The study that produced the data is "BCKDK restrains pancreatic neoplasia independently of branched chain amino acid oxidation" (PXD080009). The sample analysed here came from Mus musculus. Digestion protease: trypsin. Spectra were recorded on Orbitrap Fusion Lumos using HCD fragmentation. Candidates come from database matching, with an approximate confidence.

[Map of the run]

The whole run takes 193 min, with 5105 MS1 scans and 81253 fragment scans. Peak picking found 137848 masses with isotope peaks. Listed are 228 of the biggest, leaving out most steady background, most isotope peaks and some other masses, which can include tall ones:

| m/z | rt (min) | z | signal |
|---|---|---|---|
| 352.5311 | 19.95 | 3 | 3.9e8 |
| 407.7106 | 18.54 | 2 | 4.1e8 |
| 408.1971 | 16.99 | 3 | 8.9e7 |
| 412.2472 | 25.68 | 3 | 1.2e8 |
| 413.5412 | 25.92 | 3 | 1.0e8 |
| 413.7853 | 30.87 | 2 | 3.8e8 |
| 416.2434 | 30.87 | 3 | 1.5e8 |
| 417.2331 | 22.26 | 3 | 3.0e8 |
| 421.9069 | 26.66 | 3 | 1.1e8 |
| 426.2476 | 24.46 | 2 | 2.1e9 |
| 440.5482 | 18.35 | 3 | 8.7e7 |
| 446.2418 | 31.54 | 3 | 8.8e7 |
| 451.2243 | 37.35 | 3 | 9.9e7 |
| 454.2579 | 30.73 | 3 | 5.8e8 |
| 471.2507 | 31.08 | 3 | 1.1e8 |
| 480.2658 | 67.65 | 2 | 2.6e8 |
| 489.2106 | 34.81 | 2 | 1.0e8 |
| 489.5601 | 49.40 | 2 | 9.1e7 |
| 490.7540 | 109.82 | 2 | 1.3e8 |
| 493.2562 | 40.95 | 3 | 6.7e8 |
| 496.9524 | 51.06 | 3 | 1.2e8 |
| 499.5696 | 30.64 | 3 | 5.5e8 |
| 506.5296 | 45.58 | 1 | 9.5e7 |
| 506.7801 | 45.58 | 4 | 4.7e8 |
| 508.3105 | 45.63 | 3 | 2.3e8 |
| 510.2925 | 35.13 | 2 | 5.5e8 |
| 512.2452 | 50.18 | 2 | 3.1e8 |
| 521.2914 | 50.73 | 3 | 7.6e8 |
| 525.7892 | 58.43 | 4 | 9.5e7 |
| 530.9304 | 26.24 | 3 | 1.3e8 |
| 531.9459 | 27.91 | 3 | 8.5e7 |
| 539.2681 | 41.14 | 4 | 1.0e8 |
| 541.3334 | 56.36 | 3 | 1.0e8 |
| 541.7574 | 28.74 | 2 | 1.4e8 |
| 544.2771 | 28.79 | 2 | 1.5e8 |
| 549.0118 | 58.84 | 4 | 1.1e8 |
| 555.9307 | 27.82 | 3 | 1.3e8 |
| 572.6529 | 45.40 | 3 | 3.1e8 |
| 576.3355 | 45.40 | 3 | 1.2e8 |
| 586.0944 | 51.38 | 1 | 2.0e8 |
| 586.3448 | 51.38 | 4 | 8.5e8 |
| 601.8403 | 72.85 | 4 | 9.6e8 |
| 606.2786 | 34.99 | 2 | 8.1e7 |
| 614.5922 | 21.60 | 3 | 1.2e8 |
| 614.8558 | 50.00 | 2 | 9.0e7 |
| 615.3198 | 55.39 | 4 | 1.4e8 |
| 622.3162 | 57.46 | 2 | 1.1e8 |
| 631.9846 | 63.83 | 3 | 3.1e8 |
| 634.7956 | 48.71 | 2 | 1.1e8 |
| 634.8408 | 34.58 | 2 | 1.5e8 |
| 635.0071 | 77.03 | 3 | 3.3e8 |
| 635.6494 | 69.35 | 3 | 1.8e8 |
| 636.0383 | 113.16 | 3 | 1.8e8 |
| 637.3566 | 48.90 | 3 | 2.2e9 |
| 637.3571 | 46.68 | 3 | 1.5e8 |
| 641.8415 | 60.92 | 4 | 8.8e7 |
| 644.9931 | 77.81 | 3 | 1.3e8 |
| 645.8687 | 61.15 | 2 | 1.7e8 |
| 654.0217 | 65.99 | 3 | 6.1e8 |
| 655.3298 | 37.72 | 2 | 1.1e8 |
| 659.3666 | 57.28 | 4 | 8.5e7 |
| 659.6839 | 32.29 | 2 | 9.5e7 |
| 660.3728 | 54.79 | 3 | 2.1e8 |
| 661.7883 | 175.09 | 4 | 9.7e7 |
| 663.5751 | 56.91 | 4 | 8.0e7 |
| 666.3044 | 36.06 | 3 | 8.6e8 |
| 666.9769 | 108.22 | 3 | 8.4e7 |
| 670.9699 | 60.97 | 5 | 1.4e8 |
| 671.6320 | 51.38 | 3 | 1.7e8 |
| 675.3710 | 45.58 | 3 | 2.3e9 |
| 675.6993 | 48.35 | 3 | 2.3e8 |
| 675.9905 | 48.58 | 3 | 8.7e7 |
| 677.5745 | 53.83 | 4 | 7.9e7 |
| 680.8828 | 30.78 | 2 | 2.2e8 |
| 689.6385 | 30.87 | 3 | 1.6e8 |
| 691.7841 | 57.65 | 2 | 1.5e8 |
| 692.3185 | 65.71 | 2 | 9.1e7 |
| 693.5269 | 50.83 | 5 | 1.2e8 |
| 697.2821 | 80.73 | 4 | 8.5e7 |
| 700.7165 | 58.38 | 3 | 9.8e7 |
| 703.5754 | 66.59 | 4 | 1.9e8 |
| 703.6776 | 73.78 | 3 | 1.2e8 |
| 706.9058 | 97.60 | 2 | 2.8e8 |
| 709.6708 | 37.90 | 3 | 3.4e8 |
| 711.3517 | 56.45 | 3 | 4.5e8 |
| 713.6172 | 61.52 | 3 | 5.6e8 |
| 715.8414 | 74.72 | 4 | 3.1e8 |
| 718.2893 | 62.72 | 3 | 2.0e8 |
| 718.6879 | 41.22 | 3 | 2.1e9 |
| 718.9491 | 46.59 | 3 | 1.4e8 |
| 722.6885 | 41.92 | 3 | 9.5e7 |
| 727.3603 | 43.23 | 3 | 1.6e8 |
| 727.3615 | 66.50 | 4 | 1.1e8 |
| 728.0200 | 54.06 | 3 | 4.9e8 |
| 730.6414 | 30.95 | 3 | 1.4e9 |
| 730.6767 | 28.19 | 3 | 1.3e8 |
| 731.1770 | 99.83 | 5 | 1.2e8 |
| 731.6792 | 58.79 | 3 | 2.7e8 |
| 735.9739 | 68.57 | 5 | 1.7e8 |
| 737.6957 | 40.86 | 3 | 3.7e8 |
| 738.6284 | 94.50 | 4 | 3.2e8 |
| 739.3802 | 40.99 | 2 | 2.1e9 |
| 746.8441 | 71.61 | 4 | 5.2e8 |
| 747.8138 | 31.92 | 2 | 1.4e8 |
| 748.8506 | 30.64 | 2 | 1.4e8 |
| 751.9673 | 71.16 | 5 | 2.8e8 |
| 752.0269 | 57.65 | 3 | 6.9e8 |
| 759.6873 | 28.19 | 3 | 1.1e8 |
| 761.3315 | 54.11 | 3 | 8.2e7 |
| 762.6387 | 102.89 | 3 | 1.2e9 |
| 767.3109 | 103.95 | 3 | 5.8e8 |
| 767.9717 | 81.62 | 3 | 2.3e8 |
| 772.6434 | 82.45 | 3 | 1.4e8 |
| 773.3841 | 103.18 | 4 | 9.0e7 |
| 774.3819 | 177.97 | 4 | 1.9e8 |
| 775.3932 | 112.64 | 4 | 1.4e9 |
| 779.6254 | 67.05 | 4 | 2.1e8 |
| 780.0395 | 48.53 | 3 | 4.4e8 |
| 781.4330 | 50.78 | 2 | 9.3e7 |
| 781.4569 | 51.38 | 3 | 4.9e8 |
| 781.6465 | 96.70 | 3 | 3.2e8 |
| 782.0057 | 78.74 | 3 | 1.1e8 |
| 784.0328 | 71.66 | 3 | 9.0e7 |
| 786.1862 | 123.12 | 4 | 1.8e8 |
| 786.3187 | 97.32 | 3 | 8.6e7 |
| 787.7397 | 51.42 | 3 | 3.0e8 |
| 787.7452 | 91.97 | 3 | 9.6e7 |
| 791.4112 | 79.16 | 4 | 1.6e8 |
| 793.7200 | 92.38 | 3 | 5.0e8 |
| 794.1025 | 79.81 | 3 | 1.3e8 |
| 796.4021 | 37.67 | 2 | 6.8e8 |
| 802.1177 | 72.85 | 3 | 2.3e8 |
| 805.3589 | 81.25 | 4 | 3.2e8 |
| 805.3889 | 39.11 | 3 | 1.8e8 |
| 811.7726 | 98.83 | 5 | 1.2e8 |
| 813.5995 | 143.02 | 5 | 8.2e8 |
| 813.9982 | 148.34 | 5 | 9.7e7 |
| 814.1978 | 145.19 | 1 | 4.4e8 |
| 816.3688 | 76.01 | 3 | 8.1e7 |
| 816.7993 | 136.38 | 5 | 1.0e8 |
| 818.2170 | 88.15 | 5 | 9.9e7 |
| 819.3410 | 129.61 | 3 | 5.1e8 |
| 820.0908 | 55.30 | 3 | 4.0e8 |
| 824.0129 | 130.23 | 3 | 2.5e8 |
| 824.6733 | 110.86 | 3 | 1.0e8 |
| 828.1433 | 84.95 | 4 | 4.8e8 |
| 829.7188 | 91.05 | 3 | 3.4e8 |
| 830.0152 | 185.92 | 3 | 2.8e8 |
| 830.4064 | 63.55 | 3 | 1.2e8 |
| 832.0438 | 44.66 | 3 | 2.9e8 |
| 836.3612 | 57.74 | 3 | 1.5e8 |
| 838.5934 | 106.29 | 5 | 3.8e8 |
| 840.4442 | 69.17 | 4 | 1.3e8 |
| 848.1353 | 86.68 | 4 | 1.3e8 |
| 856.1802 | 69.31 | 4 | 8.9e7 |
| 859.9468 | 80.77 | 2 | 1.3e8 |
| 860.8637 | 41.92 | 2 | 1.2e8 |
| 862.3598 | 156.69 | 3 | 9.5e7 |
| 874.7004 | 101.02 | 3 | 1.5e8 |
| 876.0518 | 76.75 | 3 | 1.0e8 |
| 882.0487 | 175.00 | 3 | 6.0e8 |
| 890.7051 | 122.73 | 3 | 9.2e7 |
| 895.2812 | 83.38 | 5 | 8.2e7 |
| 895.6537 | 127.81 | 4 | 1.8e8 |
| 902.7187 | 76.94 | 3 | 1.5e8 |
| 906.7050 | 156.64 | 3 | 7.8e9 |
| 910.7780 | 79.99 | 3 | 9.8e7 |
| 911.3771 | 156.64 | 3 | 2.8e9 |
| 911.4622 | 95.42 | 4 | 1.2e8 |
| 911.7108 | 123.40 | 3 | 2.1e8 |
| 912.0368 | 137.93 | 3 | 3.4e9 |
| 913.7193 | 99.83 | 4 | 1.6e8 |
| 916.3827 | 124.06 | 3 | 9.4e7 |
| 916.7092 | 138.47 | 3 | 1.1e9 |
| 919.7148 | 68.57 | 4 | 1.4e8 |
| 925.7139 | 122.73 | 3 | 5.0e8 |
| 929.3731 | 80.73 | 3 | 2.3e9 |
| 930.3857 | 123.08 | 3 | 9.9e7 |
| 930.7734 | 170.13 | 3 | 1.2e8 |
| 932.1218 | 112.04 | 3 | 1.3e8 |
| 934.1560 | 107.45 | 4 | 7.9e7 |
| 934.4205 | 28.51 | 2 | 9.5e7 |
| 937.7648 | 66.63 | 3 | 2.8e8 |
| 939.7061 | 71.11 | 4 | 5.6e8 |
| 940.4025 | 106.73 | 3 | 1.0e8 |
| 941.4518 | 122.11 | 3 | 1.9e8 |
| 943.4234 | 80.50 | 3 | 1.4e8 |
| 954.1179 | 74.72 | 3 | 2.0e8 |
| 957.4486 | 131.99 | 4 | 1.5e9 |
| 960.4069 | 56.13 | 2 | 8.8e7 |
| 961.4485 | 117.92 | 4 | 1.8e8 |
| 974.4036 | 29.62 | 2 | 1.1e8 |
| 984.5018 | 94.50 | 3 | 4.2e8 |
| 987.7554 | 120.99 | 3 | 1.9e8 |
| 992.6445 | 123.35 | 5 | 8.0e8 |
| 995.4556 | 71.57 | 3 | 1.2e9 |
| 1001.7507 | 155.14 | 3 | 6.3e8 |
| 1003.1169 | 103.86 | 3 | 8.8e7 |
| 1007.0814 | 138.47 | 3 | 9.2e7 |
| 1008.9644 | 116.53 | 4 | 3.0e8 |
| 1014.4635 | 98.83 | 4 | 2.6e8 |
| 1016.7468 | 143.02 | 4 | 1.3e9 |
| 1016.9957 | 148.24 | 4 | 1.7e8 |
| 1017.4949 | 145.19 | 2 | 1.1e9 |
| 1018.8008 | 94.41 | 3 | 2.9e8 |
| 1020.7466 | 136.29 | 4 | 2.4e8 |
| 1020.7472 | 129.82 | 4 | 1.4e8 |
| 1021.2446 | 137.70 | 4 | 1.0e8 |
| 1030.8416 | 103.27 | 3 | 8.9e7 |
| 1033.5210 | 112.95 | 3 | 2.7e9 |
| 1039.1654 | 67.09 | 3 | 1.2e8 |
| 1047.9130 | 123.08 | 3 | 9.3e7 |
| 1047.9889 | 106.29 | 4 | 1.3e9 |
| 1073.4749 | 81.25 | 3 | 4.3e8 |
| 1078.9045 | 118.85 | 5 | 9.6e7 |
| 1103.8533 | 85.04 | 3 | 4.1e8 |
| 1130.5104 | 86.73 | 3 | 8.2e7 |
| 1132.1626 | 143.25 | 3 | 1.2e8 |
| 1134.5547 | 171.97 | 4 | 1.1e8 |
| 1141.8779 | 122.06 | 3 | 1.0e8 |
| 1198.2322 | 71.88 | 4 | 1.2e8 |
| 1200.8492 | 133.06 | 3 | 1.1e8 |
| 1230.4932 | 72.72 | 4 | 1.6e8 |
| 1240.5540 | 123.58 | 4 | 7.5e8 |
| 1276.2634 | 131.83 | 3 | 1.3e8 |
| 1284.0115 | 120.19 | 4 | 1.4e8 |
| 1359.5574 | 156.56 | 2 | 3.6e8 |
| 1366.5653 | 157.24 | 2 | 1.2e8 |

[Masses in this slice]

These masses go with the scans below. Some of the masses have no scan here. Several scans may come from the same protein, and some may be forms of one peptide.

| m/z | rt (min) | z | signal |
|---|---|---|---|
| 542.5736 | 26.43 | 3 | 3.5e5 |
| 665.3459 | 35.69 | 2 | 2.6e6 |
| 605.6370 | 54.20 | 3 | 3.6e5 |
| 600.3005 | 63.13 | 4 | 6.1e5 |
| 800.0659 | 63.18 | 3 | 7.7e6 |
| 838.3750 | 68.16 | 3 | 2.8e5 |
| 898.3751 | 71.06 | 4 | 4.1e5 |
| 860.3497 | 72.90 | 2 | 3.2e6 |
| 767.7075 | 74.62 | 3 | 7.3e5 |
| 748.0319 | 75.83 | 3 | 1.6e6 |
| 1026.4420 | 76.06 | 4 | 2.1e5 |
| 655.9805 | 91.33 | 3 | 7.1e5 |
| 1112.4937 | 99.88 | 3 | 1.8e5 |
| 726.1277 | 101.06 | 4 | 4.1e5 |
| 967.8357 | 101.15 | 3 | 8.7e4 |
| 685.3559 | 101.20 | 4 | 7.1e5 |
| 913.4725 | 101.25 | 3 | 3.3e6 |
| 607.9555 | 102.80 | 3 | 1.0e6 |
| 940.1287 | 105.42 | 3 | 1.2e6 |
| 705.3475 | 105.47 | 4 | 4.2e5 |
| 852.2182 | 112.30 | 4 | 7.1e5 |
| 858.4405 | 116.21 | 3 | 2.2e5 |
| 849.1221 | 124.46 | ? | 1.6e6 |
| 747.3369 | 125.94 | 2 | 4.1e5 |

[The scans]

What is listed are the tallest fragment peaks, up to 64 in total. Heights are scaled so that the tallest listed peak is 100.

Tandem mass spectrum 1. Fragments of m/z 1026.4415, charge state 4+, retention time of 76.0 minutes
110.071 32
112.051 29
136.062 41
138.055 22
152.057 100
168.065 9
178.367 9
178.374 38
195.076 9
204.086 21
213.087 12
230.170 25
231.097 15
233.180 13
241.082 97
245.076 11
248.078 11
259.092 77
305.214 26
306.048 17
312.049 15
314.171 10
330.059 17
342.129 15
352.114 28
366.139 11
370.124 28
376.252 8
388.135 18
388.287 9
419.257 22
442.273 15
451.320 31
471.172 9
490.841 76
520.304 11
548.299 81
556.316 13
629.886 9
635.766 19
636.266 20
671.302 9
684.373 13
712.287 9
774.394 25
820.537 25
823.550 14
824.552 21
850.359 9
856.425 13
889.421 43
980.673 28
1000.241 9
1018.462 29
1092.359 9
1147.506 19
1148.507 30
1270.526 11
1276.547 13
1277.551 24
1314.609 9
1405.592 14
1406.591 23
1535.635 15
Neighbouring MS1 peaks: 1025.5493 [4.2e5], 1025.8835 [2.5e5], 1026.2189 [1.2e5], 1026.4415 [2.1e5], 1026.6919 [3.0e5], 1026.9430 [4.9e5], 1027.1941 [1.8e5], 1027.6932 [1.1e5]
Top candidate: [TMTpro]-HNQGDS[Phospho]DDDVEEAHPMDGNDS[Phospho]DYDPK[TMTpro]K[TMTpro]
Confidence: favoured, 80%
Next best: [TMTpro]-HNQGDS[Phospho]DDDVEEAHPMDGNDSDY[Phospho]DPK[TMTpro]K[TMTpro], outside chance, 5%
Fragments explained for the leading candidate: Imm-H = 110.071 | whole tag = 305.214 | b1+ = 442.273 | y1+ = 451.320 | y3++ = 490.841 | b2+ = 556.316 | y5++ = 629.886 | b9-H3PO4++ = 635.766 | b9-H3PO4++ isotope = 636.266 | b3+ = 684.373 | b5+ = 856.425 | y3+ = 980.673 | b9-H3PO4+ = 1270.526

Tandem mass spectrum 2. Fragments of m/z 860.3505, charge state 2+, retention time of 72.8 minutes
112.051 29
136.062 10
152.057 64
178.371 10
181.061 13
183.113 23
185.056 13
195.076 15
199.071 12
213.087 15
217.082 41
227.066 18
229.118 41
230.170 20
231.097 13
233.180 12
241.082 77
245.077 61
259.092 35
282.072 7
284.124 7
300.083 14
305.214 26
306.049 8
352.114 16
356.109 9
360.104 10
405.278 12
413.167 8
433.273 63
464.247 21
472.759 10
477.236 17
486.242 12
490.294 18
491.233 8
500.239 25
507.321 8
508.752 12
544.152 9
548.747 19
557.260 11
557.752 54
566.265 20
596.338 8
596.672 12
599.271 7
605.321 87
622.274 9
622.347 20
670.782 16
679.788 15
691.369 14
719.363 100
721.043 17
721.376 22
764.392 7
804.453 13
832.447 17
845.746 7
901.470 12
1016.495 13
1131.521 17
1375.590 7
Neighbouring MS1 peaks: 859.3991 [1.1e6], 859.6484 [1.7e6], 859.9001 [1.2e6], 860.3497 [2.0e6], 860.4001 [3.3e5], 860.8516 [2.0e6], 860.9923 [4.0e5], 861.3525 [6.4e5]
Top candidate: [TMTpro]-QGDNIS[Phospho]DDEDEV
Confidence: secure, 99%
Peaks accounted for: y2-H2O+ = 229.118 | whole tag = 305.214 | internal DDE = 360.104 | a1+ = 405.278 | b1+ = 433.273 | b2+ = 490.294 | b3+ = 605.321 | a4+ = 691.369 | b4+ = 719.363 | a5+ = 804.453 | b5+ = 832.447 | b6-H3PO4+ = 901.470 | b7-H3PO4+ = 1016.495 | b8-H3PO4+ = 1131.521 | b10-H3PO4+ = 1375.590

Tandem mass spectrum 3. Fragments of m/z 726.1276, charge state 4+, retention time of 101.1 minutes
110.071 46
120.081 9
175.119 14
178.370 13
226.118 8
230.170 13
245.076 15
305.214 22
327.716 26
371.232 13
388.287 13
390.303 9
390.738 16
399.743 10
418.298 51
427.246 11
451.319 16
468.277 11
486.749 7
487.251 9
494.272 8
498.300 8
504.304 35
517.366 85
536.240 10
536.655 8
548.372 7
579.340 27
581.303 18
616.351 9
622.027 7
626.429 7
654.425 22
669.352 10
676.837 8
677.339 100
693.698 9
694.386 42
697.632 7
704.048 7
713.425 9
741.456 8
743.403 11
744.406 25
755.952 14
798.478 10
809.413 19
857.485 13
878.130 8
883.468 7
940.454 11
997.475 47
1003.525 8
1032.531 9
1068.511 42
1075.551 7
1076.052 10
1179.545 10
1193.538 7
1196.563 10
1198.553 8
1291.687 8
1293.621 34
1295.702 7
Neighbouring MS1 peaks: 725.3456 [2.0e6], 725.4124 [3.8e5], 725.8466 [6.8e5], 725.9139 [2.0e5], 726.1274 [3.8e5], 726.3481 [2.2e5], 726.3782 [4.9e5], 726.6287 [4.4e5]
Top candidate: [TMTpro]-LVHSGPGK[TMTpro]GS[Phospho]PQAGMDLSFATR
Confidence: secure, 99%
Peaks accounted for: Imm-H = 110.071 | Imm-F = 120.081 | y1+ = 175.119 | internal PQ = 226.118 | whole tag = 305.214 | b3++ = 327.716 | b4++ = 371.232 | a1+ = 390.303 | b5-H2O++ = 390.738 | b5++ = 399.743 | b1+ = 418.298 | y4+ = 494.272 | b2+ = 517.366 | y5+ = 581.303 | a3+ = 626.429 | b3+ = 654.425 | y6+ = 694.386 | b4+ = 741.456 | b10-H3PO4++ = 755.952 | b5+ = 798.478 | y7+ = 809.413 | y8+ = 940.454 | y9+ = 997.475 | y17-H3PO4++ = 1003.525 | y10+ = 1068.511 | y19-H3PO4++ = 1075.551 | y19-H3PO4++ isotope = 1076.052 | y11-NH3+ = 1179.545 | y11+ = 1196.563 | y12+ = 1293.621

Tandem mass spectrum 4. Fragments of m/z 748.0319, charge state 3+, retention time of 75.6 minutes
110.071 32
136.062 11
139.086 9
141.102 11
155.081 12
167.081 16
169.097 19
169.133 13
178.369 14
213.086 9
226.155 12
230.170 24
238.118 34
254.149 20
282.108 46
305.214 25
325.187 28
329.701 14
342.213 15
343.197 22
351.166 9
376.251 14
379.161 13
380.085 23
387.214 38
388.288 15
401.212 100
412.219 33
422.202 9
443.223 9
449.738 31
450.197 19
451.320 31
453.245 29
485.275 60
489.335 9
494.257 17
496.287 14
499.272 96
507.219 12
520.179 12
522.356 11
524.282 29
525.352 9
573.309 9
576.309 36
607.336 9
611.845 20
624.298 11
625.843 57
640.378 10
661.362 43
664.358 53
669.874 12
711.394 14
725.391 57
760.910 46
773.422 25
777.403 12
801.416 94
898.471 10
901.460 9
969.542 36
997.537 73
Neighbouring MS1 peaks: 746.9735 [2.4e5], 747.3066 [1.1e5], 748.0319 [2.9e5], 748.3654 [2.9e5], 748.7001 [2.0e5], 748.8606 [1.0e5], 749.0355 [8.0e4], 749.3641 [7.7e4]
Top candidate: [TMTpro]-GSGTGHPVPGVAQAPDS[Phospho]PAGV
Confidence: secure, 99%
Peaks accounted for: Imm-H = 110.071 | internal AP-CO = 141.102 | internal PG = 155.081 | internal AP = 169.097 | internal PD = 213.086 | internal VPG = 254.149 | whole tag = 305.214 | y4-H2O+ = 325.187 | y4+ = 343.197 | internal PDS[Phospho] = 380.085 | b6++ = 401.212 | y5-H3PO4+ = 412.219 | b7++ = 449.738 | internal PGVAQ = 453.245 | b8++ = 499.272 | internal PGVAQA = 524.282 | b10++ = 576.309 | b4+ = 607.336 | y7-H3PO4+ = 624.298 | b11++ = 625.843 | b12++ = 661.362 | b5+ = 664.358 | b13++ = 725.391 | b14++ = 760.910 | a6+ = 773.422 | b6+ = 801.416 | b7+ = 898.471 | b17-H3PO4++ = 901.460 | a8+ = 969.542 | b8+ = 997.537

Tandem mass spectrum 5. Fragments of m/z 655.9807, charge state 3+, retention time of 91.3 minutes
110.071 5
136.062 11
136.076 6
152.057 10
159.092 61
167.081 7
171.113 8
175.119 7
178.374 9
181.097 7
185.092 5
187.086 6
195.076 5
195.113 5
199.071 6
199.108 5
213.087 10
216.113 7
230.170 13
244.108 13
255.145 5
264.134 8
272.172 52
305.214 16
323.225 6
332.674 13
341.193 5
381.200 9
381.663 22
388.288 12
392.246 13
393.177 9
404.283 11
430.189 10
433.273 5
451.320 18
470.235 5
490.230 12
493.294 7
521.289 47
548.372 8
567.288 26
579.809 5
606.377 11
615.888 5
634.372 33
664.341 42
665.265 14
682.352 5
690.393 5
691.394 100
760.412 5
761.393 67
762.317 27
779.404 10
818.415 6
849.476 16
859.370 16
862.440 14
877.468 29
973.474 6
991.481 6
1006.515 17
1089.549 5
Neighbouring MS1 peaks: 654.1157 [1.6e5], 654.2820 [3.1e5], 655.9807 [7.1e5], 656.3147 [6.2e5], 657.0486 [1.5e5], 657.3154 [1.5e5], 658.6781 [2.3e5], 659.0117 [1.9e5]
Top candidate: [TMTpro]-SEIGWETPPPES[Phospho]PR
Confidence: secure, 99%
Peaks accounted for: Imm-W = 159.092 | internal IG = 171.113 | y1+ = 175.119 | internal TP-H2O = 181.097 | internal PP = 195.113 | internal TP = 199.108 | internal GW-CO = 216.113 | internal GW = 244.108 | y2-NH3+ = 255.145 | y2+ = 272.172 | whole tag = 305.214 | y6-H3PO4++ = 332.674 | y3-H3PO4+ = 341.193 | y7-H3PO4++ = 381.200 | y6++ = 381.663 | b1+ = 392.246 | y7++ = 430.189 | y4-H3PO4+ = 470.235 | a2+ = 493.294 | b2+ = 521.289 | y5-H3PO4+ = 567.288 | a3+ = 606.377 | b3+ = 634.372 | y6-H3PO4+ = 664.341 | y5+ = 665.265 | b4+ = 691.394 | y7-H3PO4+ = 761.393 | y6+ = 762.317 | a5+ = 849.476 | y7+ = 859.370 | y8-H3PO4+ = 862.440 | b5+ = 877.468 | y9-H3PO4+ = 991.481 | b6+ = 1006.515 | b7-H2O+ = 1089.549

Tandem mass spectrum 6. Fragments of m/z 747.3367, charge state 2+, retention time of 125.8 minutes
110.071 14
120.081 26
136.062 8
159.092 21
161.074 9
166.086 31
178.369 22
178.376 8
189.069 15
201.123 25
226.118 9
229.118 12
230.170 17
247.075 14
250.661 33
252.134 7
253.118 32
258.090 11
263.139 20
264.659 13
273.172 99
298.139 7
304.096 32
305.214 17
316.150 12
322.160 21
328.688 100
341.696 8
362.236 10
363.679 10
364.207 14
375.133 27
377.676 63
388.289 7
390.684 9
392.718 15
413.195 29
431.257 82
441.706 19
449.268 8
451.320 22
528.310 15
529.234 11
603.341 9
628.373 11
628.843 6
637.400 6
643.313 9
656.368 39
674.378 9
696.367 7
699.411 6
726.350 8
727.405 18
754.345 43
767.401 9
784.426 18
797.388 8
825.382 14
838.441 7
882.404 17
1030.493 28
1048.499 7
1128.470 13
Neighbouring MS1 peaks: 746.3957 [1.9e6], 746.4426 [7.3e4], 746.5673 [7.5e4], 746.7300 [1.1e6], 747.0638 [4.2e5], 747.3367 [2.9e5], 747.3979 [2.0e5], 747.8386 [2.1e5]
Top candidate: [TMTpro]-GS[Phospho]PQAGMDLSF
Confidence: secure, 99%
Peaks accounted for: Imm-F = 120.081 | y1+ = 166.086 | y2+ = 253.118 | internal DLS-H2O = 298.139 | internal GMD = 304.096 | whole tag = 305.214 | internal DLS = 316.150 | b1+ = 362.236 | internal AGMD = 375.133 | b2-H3PO4+ = 431.257 | b3-H3PO4+ = 528.310 | b2+ = 529.234 | b4-H3PO4+ = 656.368 | a4+ = 726.350 | b5-H3PO4+ = 727.405 | b4+ = 754.345 | b6-H3PO4+ = 784.426 | a5+ = 797.388 | b5+ = 825.382 | b6+ = 882.404 | b8-H3PO4+ = 1030.493 | b8+ = 1128.470

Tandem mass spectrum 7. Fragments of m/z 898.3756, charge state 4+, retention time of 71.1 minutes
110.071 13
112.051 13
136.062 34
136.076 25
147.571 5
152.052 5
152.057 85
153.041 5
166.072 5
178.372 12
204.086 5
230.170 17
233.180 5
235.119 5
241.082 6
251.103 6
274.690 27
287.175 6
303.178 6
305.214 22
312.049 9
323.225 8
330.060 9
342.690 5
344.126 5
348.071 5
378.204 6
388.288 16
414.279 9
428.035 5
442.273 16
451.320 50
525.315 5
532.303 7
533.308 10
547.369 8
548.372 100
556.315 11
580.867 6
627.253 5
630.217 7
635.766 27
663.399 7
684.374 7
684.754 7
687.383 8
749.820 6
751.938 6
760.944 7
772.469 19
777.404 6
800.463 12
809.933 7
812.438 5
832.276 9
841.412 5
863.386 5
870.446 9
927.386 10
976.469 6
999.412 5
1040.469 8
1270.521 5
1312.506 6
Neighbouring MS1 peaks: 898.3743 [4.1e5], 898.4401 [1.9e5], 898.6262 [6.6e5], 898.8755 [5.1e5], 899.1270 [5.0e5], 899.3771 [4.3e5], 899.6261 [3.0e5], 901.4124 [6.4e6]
Top candidate: [TMTpro]-HNQGDS[Phospho]DDDVEEAHPMDGNDSDYDPK[TMTpro]
Confidence: probable, 90%
Peaks accounted for: Imm-H = 110.071 | Imm-Y = 136.076 | internal HP = 235.119 | y2++ = 274.690 | whole tag = 305.214 | b3++ = 342.690 | internal PMD = 344.126 | a1+ = 414.279 | b1+ = 442.273 | y1+ = 451.320 | y2+ = 548.372 | b2+ = 556.315 | internal PMDGND = 630.217 | b9-H3PO4++ = 635.766 | y3+ = 663.399 | b3+ = 684.374 | b9++ = 684.754 | b11-H3PO4++ = 749.820 | b7-H3PO4+ = 1040.469 | b9-H3PO4+ = 1270.521

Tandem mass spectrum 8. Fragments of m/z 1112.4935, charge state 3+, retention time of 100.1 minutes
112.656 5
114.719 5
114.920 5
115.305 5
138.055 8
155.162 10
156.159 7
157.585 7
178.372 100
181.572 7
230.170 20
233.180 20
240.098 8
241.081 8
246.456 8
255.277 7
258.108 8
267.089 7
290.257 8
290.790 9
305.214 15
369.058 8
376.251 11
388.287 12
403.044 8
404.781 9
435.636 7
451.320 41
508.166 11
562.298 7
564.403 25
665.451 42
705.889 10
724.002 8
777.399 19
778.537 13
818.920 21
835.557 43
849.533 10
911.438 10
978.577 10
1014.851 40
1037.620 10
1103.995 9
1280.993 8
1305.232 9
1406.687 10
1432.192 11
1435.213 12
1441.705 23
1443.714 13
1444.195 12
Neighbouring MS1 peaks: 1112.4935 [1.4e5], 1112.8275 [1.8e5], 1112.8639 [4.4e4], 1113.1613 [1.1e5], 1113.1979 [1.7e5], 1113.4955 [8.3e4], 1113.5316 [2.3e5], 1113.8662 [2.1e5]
Top candidate: [TMTpro]-AK[TMTpro]GGEEEEDT[Phospho]S[Phospho]DS[Phospho]DSDGLTLK[TMTpro]
Confidence: favoured, 80%
Next best: [TMTpro]-AK[TMTpro]GGEEEEDT[Phospho]SDS[Phospho]DS[Phospho]DGLTLK[TMTpro], outside chance, 10%
Fragments explained for the leading candidate: whole tag = 305.214 | b1+ = 376.251 | b2++ = 404.781 | y1+ = 451.320 | y2+ = 564.403 | y3+ = 665.451 | b9++ = 777.399 | y4+ = 778.537 | b10-H3PO4++ = 818.920 | y5+ = 835.557 | y7+ = 1037.620

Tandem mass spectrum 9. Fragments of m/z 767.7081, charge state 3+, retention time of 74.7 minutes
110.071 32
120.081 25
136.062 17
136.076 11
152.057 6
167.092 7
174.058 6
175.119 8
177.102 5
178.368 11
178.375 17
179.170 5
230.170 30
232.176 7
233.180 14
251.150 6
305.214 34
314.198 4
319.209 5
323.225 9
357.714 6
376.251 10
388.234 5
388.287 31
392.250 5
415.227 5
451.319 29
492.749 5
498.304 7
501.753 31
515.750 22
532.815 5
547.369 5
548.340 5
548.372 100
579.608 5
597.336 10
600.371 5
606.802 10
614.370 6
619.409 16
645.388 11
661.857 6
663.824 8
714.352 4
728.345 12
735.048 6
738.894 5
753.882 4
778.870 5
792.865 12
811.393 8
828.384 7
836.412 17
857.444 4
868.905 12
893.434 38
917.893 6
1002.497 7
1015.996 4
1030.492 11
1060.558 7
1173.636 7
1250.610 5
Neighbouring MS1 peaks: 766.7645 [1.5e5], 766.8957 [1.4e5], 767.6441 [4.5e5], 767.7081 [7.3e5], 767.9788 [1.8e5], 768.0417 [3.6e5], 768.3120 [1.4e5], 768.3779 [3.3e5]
Top candidate: [Acetyl]-MDDK[TMTpro]GHLS[Phospho]NEEAPK[TMTpro]
Confidence: secure, 99%
Peaks accounted for: Imm-H = 110.071 | b1+ = 174.058 | internal HL = 251.150 | whole tag = 305.214 | y1+ = 451.319 | b6++ = 515.750 | internal DK[TMTpro] = 548.340 | y2+ = 548.372 | b8-H3PO4++ = 606.802 | y3+ = 619.409 | b9-H3PO4++ = 663.824 | b10-H3PO4++ = 728.345 | precursor-H3PO4+++ = 735.048 | b11-H3PO4++ = 792.865 | b12-H3PO4++ = 828.384 | b4+ = 836.412 | b5+ = 893.434 | a6+ = 1002.497 | b6+ = 1030.492 | y7-H3PO4+ = 1060.558 | y8-H3PO4+ = 1173.636

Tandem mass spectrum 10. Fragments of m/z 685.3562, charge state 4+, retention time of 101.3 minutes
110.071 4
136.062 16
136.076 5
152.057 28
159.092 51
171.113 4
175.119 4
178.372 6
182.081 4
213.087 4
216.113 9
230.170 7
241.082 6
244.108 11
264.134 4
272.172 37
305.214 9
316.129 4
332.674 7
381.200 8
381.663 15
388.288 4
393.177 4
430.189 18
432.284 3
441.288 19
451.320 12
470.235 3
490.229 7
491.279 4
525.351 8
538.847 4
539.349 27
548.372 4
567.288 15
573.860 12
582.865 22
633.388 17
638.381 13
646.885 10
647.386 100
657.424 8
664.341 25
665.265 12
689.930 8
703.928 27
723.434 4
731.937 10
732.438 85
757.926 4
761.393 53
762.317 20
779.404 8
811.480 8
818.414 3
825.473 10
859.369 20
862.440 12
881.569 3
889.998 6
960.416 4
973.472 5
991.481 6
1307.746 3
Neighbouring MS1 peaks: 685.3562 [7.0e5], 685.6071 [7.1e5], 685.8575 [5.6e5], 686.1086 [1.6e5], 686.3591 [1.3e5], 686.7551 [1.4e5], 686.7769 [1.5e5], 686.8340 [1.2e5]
Compared with scan 5, this peptide measures about 772.48 Da heavier. Shared peaks include that scan's y1+, y2+, y5+, y6+, y6++, y7+ and y7++.
Top candidate: [TMTpro]-K[TMTpro]GSPVSEIGWETPPPES[Phospho]PR
Confidence: secure, 99%
Peaks accounted for: Imm-W = 159.092 | internal IG = 171.113 | y1+ = 175.119 | internal GW-CO = 216.113 | internal GW = 244.108 | y2+ = 272.172 | whole tag = 305.214 | internal WE = 316.129 | y6-H3PO4++ = 332.674 | y7-H3PO4++ = 381.200 | y6++ = 381.663 | y7++ = 430.189 | b3-H2O++ = 432.284 | b3++ = 441.288 | y4-H3PO4+ = 470.235 | b5++ = 539.349 | y5-H3PO4+ = 567.288 | b6-H2O++ = 573.860 | b6++ = 582.865 | b7-H2O++ = 638.381 | b7++ = 647.386 | y6-H3PO4+ = 664.341 | y5+ = 665.265 | b8++ = 703.928 | b9-H2O++ = 723.434 | b9++ = 732.438 | y7-H3PO4+ = 761.393 | y6+ = 762.317 | b10++ = 825.473 | y7+ = 859.369 | y8-H3PO4+ = 862.440 | b3+ = 881.569 | b11++ = 889.998 | y8+ = 960.416 | y9-H3PO4+ = 991.481

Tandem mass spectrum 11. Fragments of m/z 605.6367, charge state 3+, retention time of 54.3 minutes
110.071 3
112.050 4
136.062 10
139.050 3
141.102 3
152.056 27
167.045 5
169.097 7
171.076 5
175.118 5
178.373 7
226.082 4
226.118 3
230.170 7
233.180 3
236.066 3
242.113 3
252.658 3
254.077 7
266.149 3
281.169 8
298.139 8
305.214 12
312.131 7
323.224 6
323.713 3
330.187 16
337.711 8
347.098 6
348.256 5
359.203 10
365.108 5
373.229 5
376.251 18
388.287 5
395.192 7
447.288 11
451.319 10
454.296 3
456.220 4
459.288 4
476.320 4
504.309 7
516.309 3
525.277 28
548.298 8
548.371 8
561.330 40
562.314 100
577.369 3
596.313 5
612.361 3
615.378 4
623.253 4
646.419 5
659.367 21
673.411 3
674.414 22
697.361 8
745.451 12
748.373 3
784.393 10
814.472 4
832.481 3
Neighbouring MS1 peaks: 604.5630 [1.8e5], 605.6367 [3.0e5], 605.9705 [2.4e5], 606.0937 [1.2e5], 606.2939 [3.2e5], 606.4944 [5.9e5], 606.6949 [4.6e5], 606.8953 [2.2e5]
Top candidate: [TMTpro]-AQGLASTSTAPS[Phospho]PSR
Confidence: secure, 98%
Peaks accounted for: y1+ = 175.118 | whole tag = 305.214 | y5++ = 312.131 | a1+ = 348.256 | y3+ = 359.203 | b1+ = 376.251 | b2+ = 504.309 | y5-H3PO4+ = 525.277 | b3+ = 561.330 | y6-H3PO4+ = 596.313 | y5+ = 623.253 | a4+ = 646.419 | b4+ = 674.414 | y7-H3PO4+ = 697.361 | b5+ = 745.451 | y8-H3PO4+ = 784.393 | b6-H2O+ = 814.472 | b6+ = 832.481

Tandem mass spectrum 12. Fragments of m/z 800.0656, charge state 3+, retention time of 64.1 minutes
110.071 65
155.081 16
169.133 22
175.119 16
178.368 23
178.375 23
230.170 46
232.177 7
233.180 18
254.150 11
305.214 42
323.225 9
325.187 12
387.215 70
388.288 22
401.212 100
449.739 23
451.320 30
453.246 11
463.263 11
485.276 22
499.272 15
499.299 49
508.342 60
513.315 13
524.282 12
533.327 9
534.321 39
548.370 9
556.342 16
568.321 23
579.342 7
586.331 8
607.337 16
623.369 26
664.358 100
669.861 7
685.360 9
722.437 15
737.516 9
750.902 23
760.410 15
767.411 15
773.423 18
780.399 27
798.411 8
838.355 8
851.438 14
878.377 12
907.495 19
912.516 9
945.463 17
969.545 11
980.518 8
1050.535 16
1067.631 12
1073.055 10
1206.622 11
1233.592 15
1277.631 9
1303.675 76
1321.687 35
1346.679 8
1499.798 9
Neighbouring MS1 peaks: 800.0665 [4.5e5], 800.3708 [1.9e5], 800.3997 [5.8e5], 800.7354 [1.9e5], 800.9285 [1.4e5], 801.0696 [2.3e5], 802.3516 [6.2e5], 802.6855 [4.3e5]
Compared with scan 4, this peptide measures about 156.10 Da heavier. The peaks in common include scan 4's b4+, b5+, b6++, b7++ and b8++. Moved by the same mass: scan 4's y4+ to 499.299 (y5+ here).
Top candidate: [TMTpro]-GSGTGHPVPGVAQAPDS[Phospho]PAGVR
Confidence: secure, 99%
Peaks accounted for: Imm-H = 110.071 | internal PG = 155.081 | y1+ = 175.119 | internal VPG = 254.150 | whole tag = 305.214 | internal PGVA = 325.187 | b6++ = 401.212 | b7++ = 449.739 | internal PGVAQ = 453.246 | b8++ = 499.272 | y5+ = 499.299 | internal PGVAQA = 524.282 | y6-H3PO4+ = 568.321 | a4+ = 579.342 | b4+ = 607.337 | b5+ = 664.358 | precursor-H3PO4+++ = 767.411 | y8-H3PO4+ = 780.399 | y9-H3PO4+ = 851.438 | y8+ = 878.377 | y11-H3PO4+ = 1050.535 | y13-H3PO4+ = 1206.622 | y14-H3PO4+ = 1303.675 | y16-H3PO4+ = 1499.798

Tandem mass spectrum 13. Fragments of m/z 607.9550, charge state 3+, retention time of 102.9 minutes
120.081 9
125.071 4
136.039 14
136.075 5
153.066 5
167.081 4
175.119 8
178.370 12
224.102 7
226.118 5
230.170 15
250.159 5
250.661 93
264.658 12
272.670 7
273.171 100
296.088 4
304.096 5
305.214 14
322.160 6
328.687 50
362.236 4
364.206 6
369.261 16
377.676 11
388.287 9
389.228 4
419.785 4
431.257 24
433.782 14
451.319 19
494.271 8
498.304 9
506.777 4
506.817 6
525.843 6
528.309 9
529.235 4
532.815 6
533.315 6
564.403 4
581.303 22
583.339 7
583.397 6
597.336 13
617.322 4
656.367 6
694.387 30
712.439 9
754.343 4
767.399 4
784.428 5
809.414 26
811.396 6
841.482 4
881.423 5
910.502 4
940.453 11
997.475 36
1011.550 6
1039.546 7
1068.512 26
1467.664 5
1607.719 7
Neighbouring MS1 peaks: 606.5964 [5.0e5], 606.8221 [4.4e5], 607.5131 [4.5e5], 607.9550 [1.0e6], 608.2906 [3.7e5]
Against scan 6, the neutral mass is about 328.18 Da heavier. Shared peaks include scan 6's b1+, b2+ and b4+. Shifted by that mass: scan 6's y1+ to 494.271 (y4+ here), y2+ to 581.303 (y5+ here).
Top candidate: [TMTpro]-GS[Phospho]PQAGMDLSFATR
Confidence: secure, 99%
Peaks accounted for: Imm-F = 120.081 | y1+ = 175.119 | internal GMD = 304.096 | whole tag = 305.214 | b1+ = 362.236 | b2-H3PO4+ = 431.257 | y4+ = 494.271 | b3-H3PO4+ = 528.309 | b2+ = 529.235 | y5+ = 581.303 | b4-H3PO4+ = 656.367 | y6+ = 694.387 | b4+ = 754.343 | b6-H3PO4+ = 784.428 | y7+ = 809.414 | y8+ = 940.453 | y9+ = 997.475 | y10+ = 1068.512

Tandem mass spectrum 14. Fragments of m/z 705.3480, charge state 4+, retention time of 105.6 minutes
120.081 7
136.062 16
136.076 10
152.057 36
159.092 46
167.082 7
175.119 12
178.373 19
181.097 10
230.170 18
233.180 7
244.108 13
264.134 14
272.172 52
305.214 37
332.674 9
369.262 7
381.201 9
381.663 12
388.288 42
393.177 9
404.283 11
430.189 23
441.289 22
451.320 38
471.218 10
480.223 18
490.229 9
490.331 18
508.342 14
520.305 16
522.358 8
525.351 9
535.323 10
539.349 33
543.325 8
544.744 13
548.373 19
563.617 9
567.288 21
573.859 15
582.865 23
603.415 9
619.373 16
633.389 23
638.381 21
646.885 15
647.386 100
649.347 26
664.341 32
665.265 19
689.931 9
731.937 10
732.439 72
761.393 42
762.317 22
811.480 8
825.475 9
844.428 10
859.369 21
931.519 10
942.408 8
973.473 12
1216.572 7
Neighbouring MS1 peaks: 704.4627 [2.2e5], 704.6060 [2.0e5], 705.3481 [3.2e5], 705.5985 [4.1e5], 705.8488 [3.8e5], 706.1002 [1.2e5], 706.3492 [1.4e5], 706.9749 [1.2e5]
Relative to scan 10, the neutral mass is about 79.97 Da heavier. Recurring here: that scan's b10++, y1+, y2+, y5+, y6+, y6++, y7+ and y7++.
Top candidate: [TMTpro]-K[TMTpro]GSPVSEIGWET[Phospho]PPPES[Phospho]PR
Confidence: secure, 99%
Peaks accounted for: Imm-W = 159.092 | y1+ = 175.119 | internal GW = 244.108 | y2+ = 272.172 | whole tag = 305.214 | y6-H3PO4++ = 332.674 | b1++ = 369.262 | y7-H3PO4++ = 381.201 | y6++ = 381.663 | y7++ = 430.189 | b3++ = 441.289 | b5++ = 539.349 | y5-H3PO4+ = 567.288 | b6-H2O++ = 573.859 | b6++ = 582.865 | b7-H2O++ = 638.381 | b7++ = 647.386 | y6-H3PO4+ = 664.341 | y5+ = 665.265 | b9++ = 732.439 | y7-H3PO4+ = 761.393 | y6+ = 762.317 | b10++ = 825.475 | y7+ = 859.369 | b12-H3PO4++ = 931.519 | y8-H3PO4+ = 942.408

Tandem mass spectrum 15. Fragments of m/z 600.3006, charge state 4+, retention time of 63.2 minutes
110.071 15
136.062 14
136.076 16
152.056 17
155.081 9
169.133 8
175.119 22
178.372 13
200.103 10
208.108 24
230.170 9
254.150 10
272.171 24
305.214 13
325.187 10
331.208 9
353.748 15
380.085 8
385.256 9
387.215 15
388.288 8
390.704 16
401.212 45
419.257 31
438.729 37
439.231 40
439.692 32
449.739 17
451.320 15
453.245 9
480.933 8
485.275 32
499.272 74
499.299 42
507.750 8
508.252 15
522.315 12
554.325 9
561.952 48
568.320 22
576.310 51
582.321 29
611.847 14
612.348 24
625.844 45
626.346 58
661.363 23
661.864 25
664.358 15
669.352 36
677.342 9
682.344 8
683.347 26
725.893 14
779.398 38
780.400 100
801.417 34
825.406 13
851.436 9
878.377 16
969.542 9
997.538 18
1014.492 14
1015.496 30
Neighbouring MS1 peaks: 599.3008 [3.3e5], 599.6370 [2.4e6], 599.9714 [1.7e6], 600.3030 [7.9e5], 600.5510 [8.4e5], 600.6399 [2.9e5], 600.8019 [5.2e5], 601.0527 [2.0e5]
Same neutral mass as scan 12, at another charge. The peaks in common include scan 12's b5+, b6++, b7++, b8++, y1+, y5+ and y8+.
Top candidate: [TMTpro]-GSGTGHPVPGVAQAPDS[Phospho]PAGVR
Confidence: secure, 98%
Peaks accounted for: Imm-H = 110.071 | internal PG = 155.081 | y1+ = 175.119 | internal AQ = 200.103 | internal VPG = 254.150 | whole tag = 305.214 | internal PGVA = 325.187 | y3+ = 331.208 | internal PDS[Phospho] = 380.085 | y8-H3PO4++ = 390.704 | b6++ = 401.212 | y8++ = 439.692 | b7++ = 449.739 | internal PGVAQ = 453.245 | b8++ = 499.272 | y5+ = 499.299 | y6-H3PO4+ = 568.320 | b10++ = 576.310 | b11++ = 625.844 | b11++ isotope = 626.346 | b12++ = 661.363 | b12++ isotope = 661.864 | b5+ = 664.358 | y7-H3PO4+ = 683.347 | y8-H3PO4+ = 780.400 | b6+ = 801.417 | y9-H3PO4+ = 851.436 | y8+ = 878.377 | a8+ = 969.542 | b8+ = 997.538

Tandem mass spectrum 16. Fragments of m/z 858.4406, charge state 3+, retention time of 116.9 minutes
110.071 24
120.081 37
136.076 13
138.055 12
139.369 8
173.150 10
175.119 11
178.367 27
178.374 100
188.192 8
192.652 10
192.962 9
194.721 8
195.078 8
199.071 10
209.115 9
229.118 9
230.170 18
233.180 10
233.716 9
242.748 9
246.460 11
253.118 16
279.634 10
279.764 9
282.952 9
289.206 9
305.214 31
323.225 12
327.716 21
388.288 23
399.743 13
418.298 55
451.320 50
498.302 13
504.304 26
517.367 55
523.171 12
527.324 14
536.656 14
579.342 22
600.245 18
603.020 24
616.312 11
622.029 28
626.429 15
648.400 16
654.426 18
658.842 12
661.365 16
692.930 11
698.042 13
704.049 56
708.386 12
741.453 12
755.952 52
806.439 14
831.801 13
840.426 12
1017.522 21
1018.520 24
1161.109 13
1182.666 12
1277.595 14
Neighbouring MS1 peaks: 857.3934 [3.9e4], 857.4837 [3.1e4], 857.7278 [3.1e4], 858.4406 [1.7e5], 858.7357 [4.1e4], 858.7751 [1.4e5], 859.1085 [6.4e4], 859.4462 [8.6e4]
Relative to scan 3, the neutral mass is about 328.18 Da lighter. Shared peaks include scan 3's b1+, b2+, b3+, b3++, b4+ and b5++. Moved by the same mass: scan 3's y5+ to 253.118 (y2+ here).
Top candidate: [TMTpro]-LVHSGPGK[TMTpro]GS[Phospho]PQAGMDLSF
Confidence: probable, 90%
Peaks accounted for: Imm-H = 110.071 | Imm-F = 120.081 | y2+ = 253.118 | whole tag = 305.214 | b3++ = 327.716 | b5++ = 399.743 | b1+ = 418.298 | b2+ = 517.367 | internal PQAGMD = 600.245 | a3+ = 626.429 | b3+ = 654.426 | b8++ = 692.930 | b4+ = 741.453 | b10-H3PO4++ = 755.952 | b17++ = 1161.109

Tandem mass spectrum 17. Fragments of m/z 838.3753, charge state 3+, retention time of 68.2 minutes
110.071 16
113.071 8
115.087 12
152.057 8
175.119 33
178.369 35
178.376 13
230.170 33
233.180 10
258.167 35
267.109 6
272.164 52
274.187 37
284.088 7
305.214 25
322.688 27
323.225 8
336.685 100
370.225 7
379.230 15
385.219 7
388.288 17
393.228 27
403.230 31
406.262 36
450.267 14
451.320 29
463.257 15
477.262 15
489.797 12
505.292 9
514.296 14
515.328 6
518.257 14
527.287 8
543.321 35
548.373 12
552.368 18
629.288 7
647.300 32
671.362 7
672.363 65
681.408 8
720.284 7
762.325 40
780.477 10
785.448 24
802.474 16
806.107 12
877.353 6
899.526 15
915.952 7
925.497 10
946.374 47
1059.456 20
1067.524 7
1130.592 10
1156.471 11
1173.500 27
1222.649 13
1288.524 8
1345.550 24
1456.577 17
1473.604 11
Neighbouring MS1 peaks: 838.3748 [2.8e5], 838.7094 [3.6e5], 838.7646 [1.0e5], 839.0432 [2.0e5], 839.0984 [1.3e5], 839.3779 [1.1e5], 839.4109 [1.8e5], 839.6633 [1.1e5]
Top candidate: [TMTpro]-THELRQ[Deamidated]GDNIS[Phospho]DDEDEVR
Confidence: uncertain, 60%
Next best: [TMTpro]-THELRQGDNIS[Phospho]DDEDEVR selected as M+1, outside chance, 30%
Fragments explained for the leading candidate: Imm-H = 110.071 | y1+ = 175.119 | internal HE = 267.109 | b2++ = 272.164 | y2+ = 274.187 | whole tag = 305.214 | b3++ = 336.685 | y3-H2O+ = 385.219 | b4++ = 393.228 | y3+ = 403.230 | b1+ = 406.262 | a2+ = 515.328 | y4+ = 518.257 | b6-NH3++ = 527.287 | b2+ = 543.321 | y5-H2O+ = 629.288 | y5+ = 647.300 | b3+ = 672.363 | y6+ = 762.325 | b4+ = 785.448 | y7+ = 877.353 | y8-H3PO4+ = 946.374 | y9-H3PO4+ = 1059.456 | y10-H3PO4+ = 1173.500 | y11-H3PO4+ = 1288.524 | y12-H3PO4+ = 1345.550

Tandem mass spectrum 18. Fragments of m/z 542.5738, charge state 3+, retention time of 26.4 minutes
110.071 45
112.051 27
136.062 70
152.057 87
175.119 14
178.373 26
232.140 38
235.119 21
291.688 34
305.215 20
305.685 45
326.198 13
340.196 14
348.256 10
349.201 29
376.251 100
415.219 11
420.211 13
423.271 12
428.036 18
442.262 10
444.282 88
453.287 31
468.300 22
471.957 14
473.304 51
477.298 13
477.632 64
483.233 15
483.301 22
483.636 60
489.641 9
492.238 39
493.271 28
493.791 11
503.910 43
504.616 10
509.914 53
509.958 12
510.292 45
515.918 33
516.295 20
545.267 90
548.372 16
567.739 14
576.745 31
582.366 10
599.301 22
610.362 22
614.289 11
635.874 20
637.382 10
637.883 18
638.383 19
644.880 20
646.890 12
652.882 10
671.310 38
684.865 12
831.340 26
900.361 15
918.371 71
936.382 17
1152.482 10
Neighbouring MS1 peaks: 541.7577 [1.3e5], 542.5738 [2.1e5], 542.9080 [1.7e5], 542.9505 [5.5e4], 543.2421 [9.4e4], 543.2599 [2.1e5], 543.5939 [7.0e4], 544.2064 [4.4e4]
Top candidate: [TMTpro]-APHSC[Carbamidomethyl]GS[Phospho]PSEGR
Confidence: secure, 99%
Peaks accounted for: Imm-H = 110.071 | y1+ = 175.119 | y2+ = 232.140 | internal PH = 235.119 | whole tag = 305.215 | b3++ = 305.685 | b4-H2O++ = 340.196 | a1+ = 348.256 | b4++ = 349.201 | b1+ = 376.251 | b5-H2O++ = 420.211 | b2+ = 473.304 | b7-H3PO4++ = 492.238 | precursor-H3PO4+++ = 509.914 | y5+ = 545.267 | y11-H3PO4++ = 576.745 | a3+ = 582.366 | b3+ = 610.362 | y6-H3PO4+ = 614.289 | y7-H3PO4+ = 671.310 | y8-H3PO4+ = 831.340 | y9-H3PO4+ = 918.371 | y11-H3PO4+ = 1152.482

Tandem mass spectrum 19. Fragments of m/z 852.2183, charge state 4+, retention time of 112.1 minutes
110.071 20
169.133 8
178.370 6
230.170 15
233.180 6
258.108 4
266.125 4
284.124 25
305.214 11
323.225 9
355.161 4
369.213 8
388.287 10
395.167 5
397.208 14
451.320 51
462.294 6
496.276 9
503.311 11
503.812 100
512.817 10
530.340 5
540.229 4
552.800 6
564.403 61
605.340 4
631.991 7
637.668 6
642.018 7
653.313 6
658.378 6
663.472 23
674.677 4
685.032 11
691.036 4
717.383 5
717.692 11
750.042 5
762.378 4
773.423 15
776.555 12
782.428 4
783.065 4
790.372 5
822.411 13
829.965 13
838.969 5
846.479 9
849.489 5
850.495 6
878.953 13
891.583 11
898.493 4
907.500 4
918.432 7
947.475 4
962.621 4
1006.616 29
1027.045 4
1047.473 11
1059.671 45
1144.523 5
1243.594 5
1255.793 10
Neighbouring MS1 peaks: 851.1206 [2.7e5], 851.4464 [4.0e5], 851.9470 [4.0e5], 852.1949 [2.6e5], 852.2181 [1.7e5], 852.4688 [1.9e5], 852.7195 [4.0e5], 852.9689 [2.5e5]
Top candidate: [TMTpro]-GEK[TMTpro]T[Phospho]PPDTELHQEPVPADLVLK[TMTpro]
Confidence: secure, 99%
Peaks accounted for: Imm-H = 110.071 | internal QE = 258.108 | internal HQ = 266.125 | internal PAD = 284.124 | whole tag = 305.214 | internal QEP = 355.161 | internal HQE = 395.167 | internal PADL = 397.208 | y1+ = 451.320 | b3++ = 462.294 | internal PADLV = 496.276 | b4-H3PO4++ = 503.812 | y7++ = 530.340 | internal PPDTE = 540.229 | b4++ = 552.800 | y2+ = 564.403 | b11+++ = 631.991 | internal PPDTEL = 653.313 | b7-H3PO4++ = 658.378 | y3+ = 663.472 | b12+++ = 674.677 | b13+++ = 717.692 | b14+++ = 750.042 | b9-H3PO4++ = 773.423 | y4+ = 776.555 | b15+++ = 783.065 | b9++ = 822.411 | b10-H3PO4++ = 829.965 | b10++ = 878.953 | y5+ = 891.583 | b11-H3PO4++ = 898.493 | b11++ = 947.475 | y6+ = 962.621 | b4-H3PO4+ = 1006.616 | b13-H3PO4++ = 1027.045 | y7+ = 1059.671 | y9+ = 1255.793

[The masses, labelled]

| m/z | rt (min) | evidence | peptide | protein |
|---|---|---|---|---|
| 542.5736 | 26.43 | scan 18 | [TMTpro]-APHSC[Carbamidomethyl]GS[Phospho]PSEGR | Tns2 |
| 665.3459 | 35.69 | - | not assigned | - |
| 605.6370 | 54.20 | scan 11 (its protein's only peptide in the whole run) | [TMTpro]-AQGLASTSTAPS[Phospho]PSR | Zfand2b (rests on one peptide) |
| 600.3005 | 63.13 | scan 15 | [TMTpro]-GSGTGHPVPGVAQAPDS[Phospho]PAGVR | Sntb1 |
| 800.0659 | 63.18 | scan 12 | [TMTpro]-GSGTGHPVPGVAQAPDS[Phospho]PAGVR | Sntb1 |
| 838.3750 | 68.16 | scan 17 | [TMTpro]-THELRQ[Deamidated]GDNIS[Phospho]DDEDEVR (uncertain) | Stx4 |
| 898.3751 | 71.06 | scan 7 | [TMTpro]-HNQGDS[Phospho]DDDVEEAHPMDGNDSDYDPK[TMTpro] | Rcor3 |
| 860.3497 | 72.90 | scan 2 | [TMTpro]-QGDNIS[Phospho]DDEDEV | Stx4 |
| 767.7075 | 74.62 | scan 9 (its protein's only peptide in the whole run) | [Acetyl]-MDDK[TMTpro]GHLS[Phospho]NEEAPK[TMTpro] | Dido1 (rests on one peptide) |
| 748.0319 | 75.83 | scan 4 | [TMTpro]-GSGTGHPVPGVAQAPDS[Phospho]PAGV | Sntb1 |
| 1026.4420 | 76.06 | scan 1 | [TMTpro]-HNQGDS[Phospho]DDDVEEAHPMDGNDS[Phospho]DYDPK[TMTpro]K[TMTpro] (site uncertain) | Rcor3 |
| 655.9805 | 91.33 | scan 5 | [TMTpro]-SEIGWETPPPES[Phospho]PR | Sntb1 |
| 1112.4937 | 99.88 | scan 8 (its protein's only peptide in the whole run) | [TMTpro]-AK[TMTpro]GGEEEEDT[Phospho]S[Phospho]DS[Phospho]DSDGLTLK[TMTpro] (site uncertain) | Dido1 (rests on one peptide) |
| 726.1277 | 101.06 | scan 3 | [TMTpro]-LVHSGPGK[TMTpro]GS[Phospho]PQAGMDLSFATR | Sntb1 |
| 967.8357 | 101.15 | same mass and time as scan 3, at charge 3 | [TMTpro]-LVHSGPGK[TMTpro]GS[Phospho]PQAGMDLSFATR | Sntb1 |
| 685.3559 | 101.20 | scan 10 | [TMTpro]-K[TMTpro]GSPVSEIGWETPPPES[Phospho]PR | Sntb1 |
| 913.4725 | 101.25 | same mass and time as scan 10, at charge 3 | [TMTpro]-K[TMTpro]GSPVSEIGWETPPPES[Phospho]PR | Sntb1 |
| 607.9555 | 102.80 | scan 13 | [TMTpro]-GS[Phospho]PQAGMDLSFATR | Sntb1 |
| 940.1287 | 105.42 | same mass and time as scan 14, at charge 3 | [TMTpro]-K[TMTpro]GSPVSEIGWET[Phospho]PPPES[Phospho]PR | Sntb1 |
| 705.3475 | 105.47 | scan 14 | [TMTpro]-K[TMTpro]GSPVSEIGWET[Phospho]PPPES[Phospho]PR | Sntb1 |
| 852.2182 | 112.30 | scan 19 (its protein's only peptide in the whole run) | [TMTpro]-GEK[TMTpro]T[Phospho]PPDTELHQEPVPADLVLK[TMTpro] | Fyco1 (rests on one peptide) |
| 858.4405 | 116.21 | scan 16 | [TMTpro]-LVHSGPGK[TMTpro]GS[Phospho]PQAGMDLSF | Sntb1 |
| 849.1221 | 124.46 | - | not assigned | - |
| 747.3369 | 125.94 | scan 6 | [TMTpro]-GS[Phospho]PQAGMDLSF | Sntb1 |

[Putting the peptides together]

- Scans 1 and 7: 2 peptides of REST corepressor 3 (Rcor3, Q6PGA0). These scans cover residues 207-233 of its 451 residues.
- Scans 2 and 17: 2 peptides of Syntaxin-4 (Stx4, P70452). These scans cover residues 5-22 of its 298 residues.
- Scans 3, 4, 5, 6, 10, 12, 13, 14, 15 and 16: 8 peptides of Beta-1-syntrophin (Sntb1, Q99L88). These scans cover residues 70-91, 202-220 and 379-400 of its 537 residues.
- Scans 8 and 9: 2 peptides of Death-inducer obliterator 1 (Dido1, Q8C9B9). These scans cover residues 1-14 and 139-159 of its 2256 residues.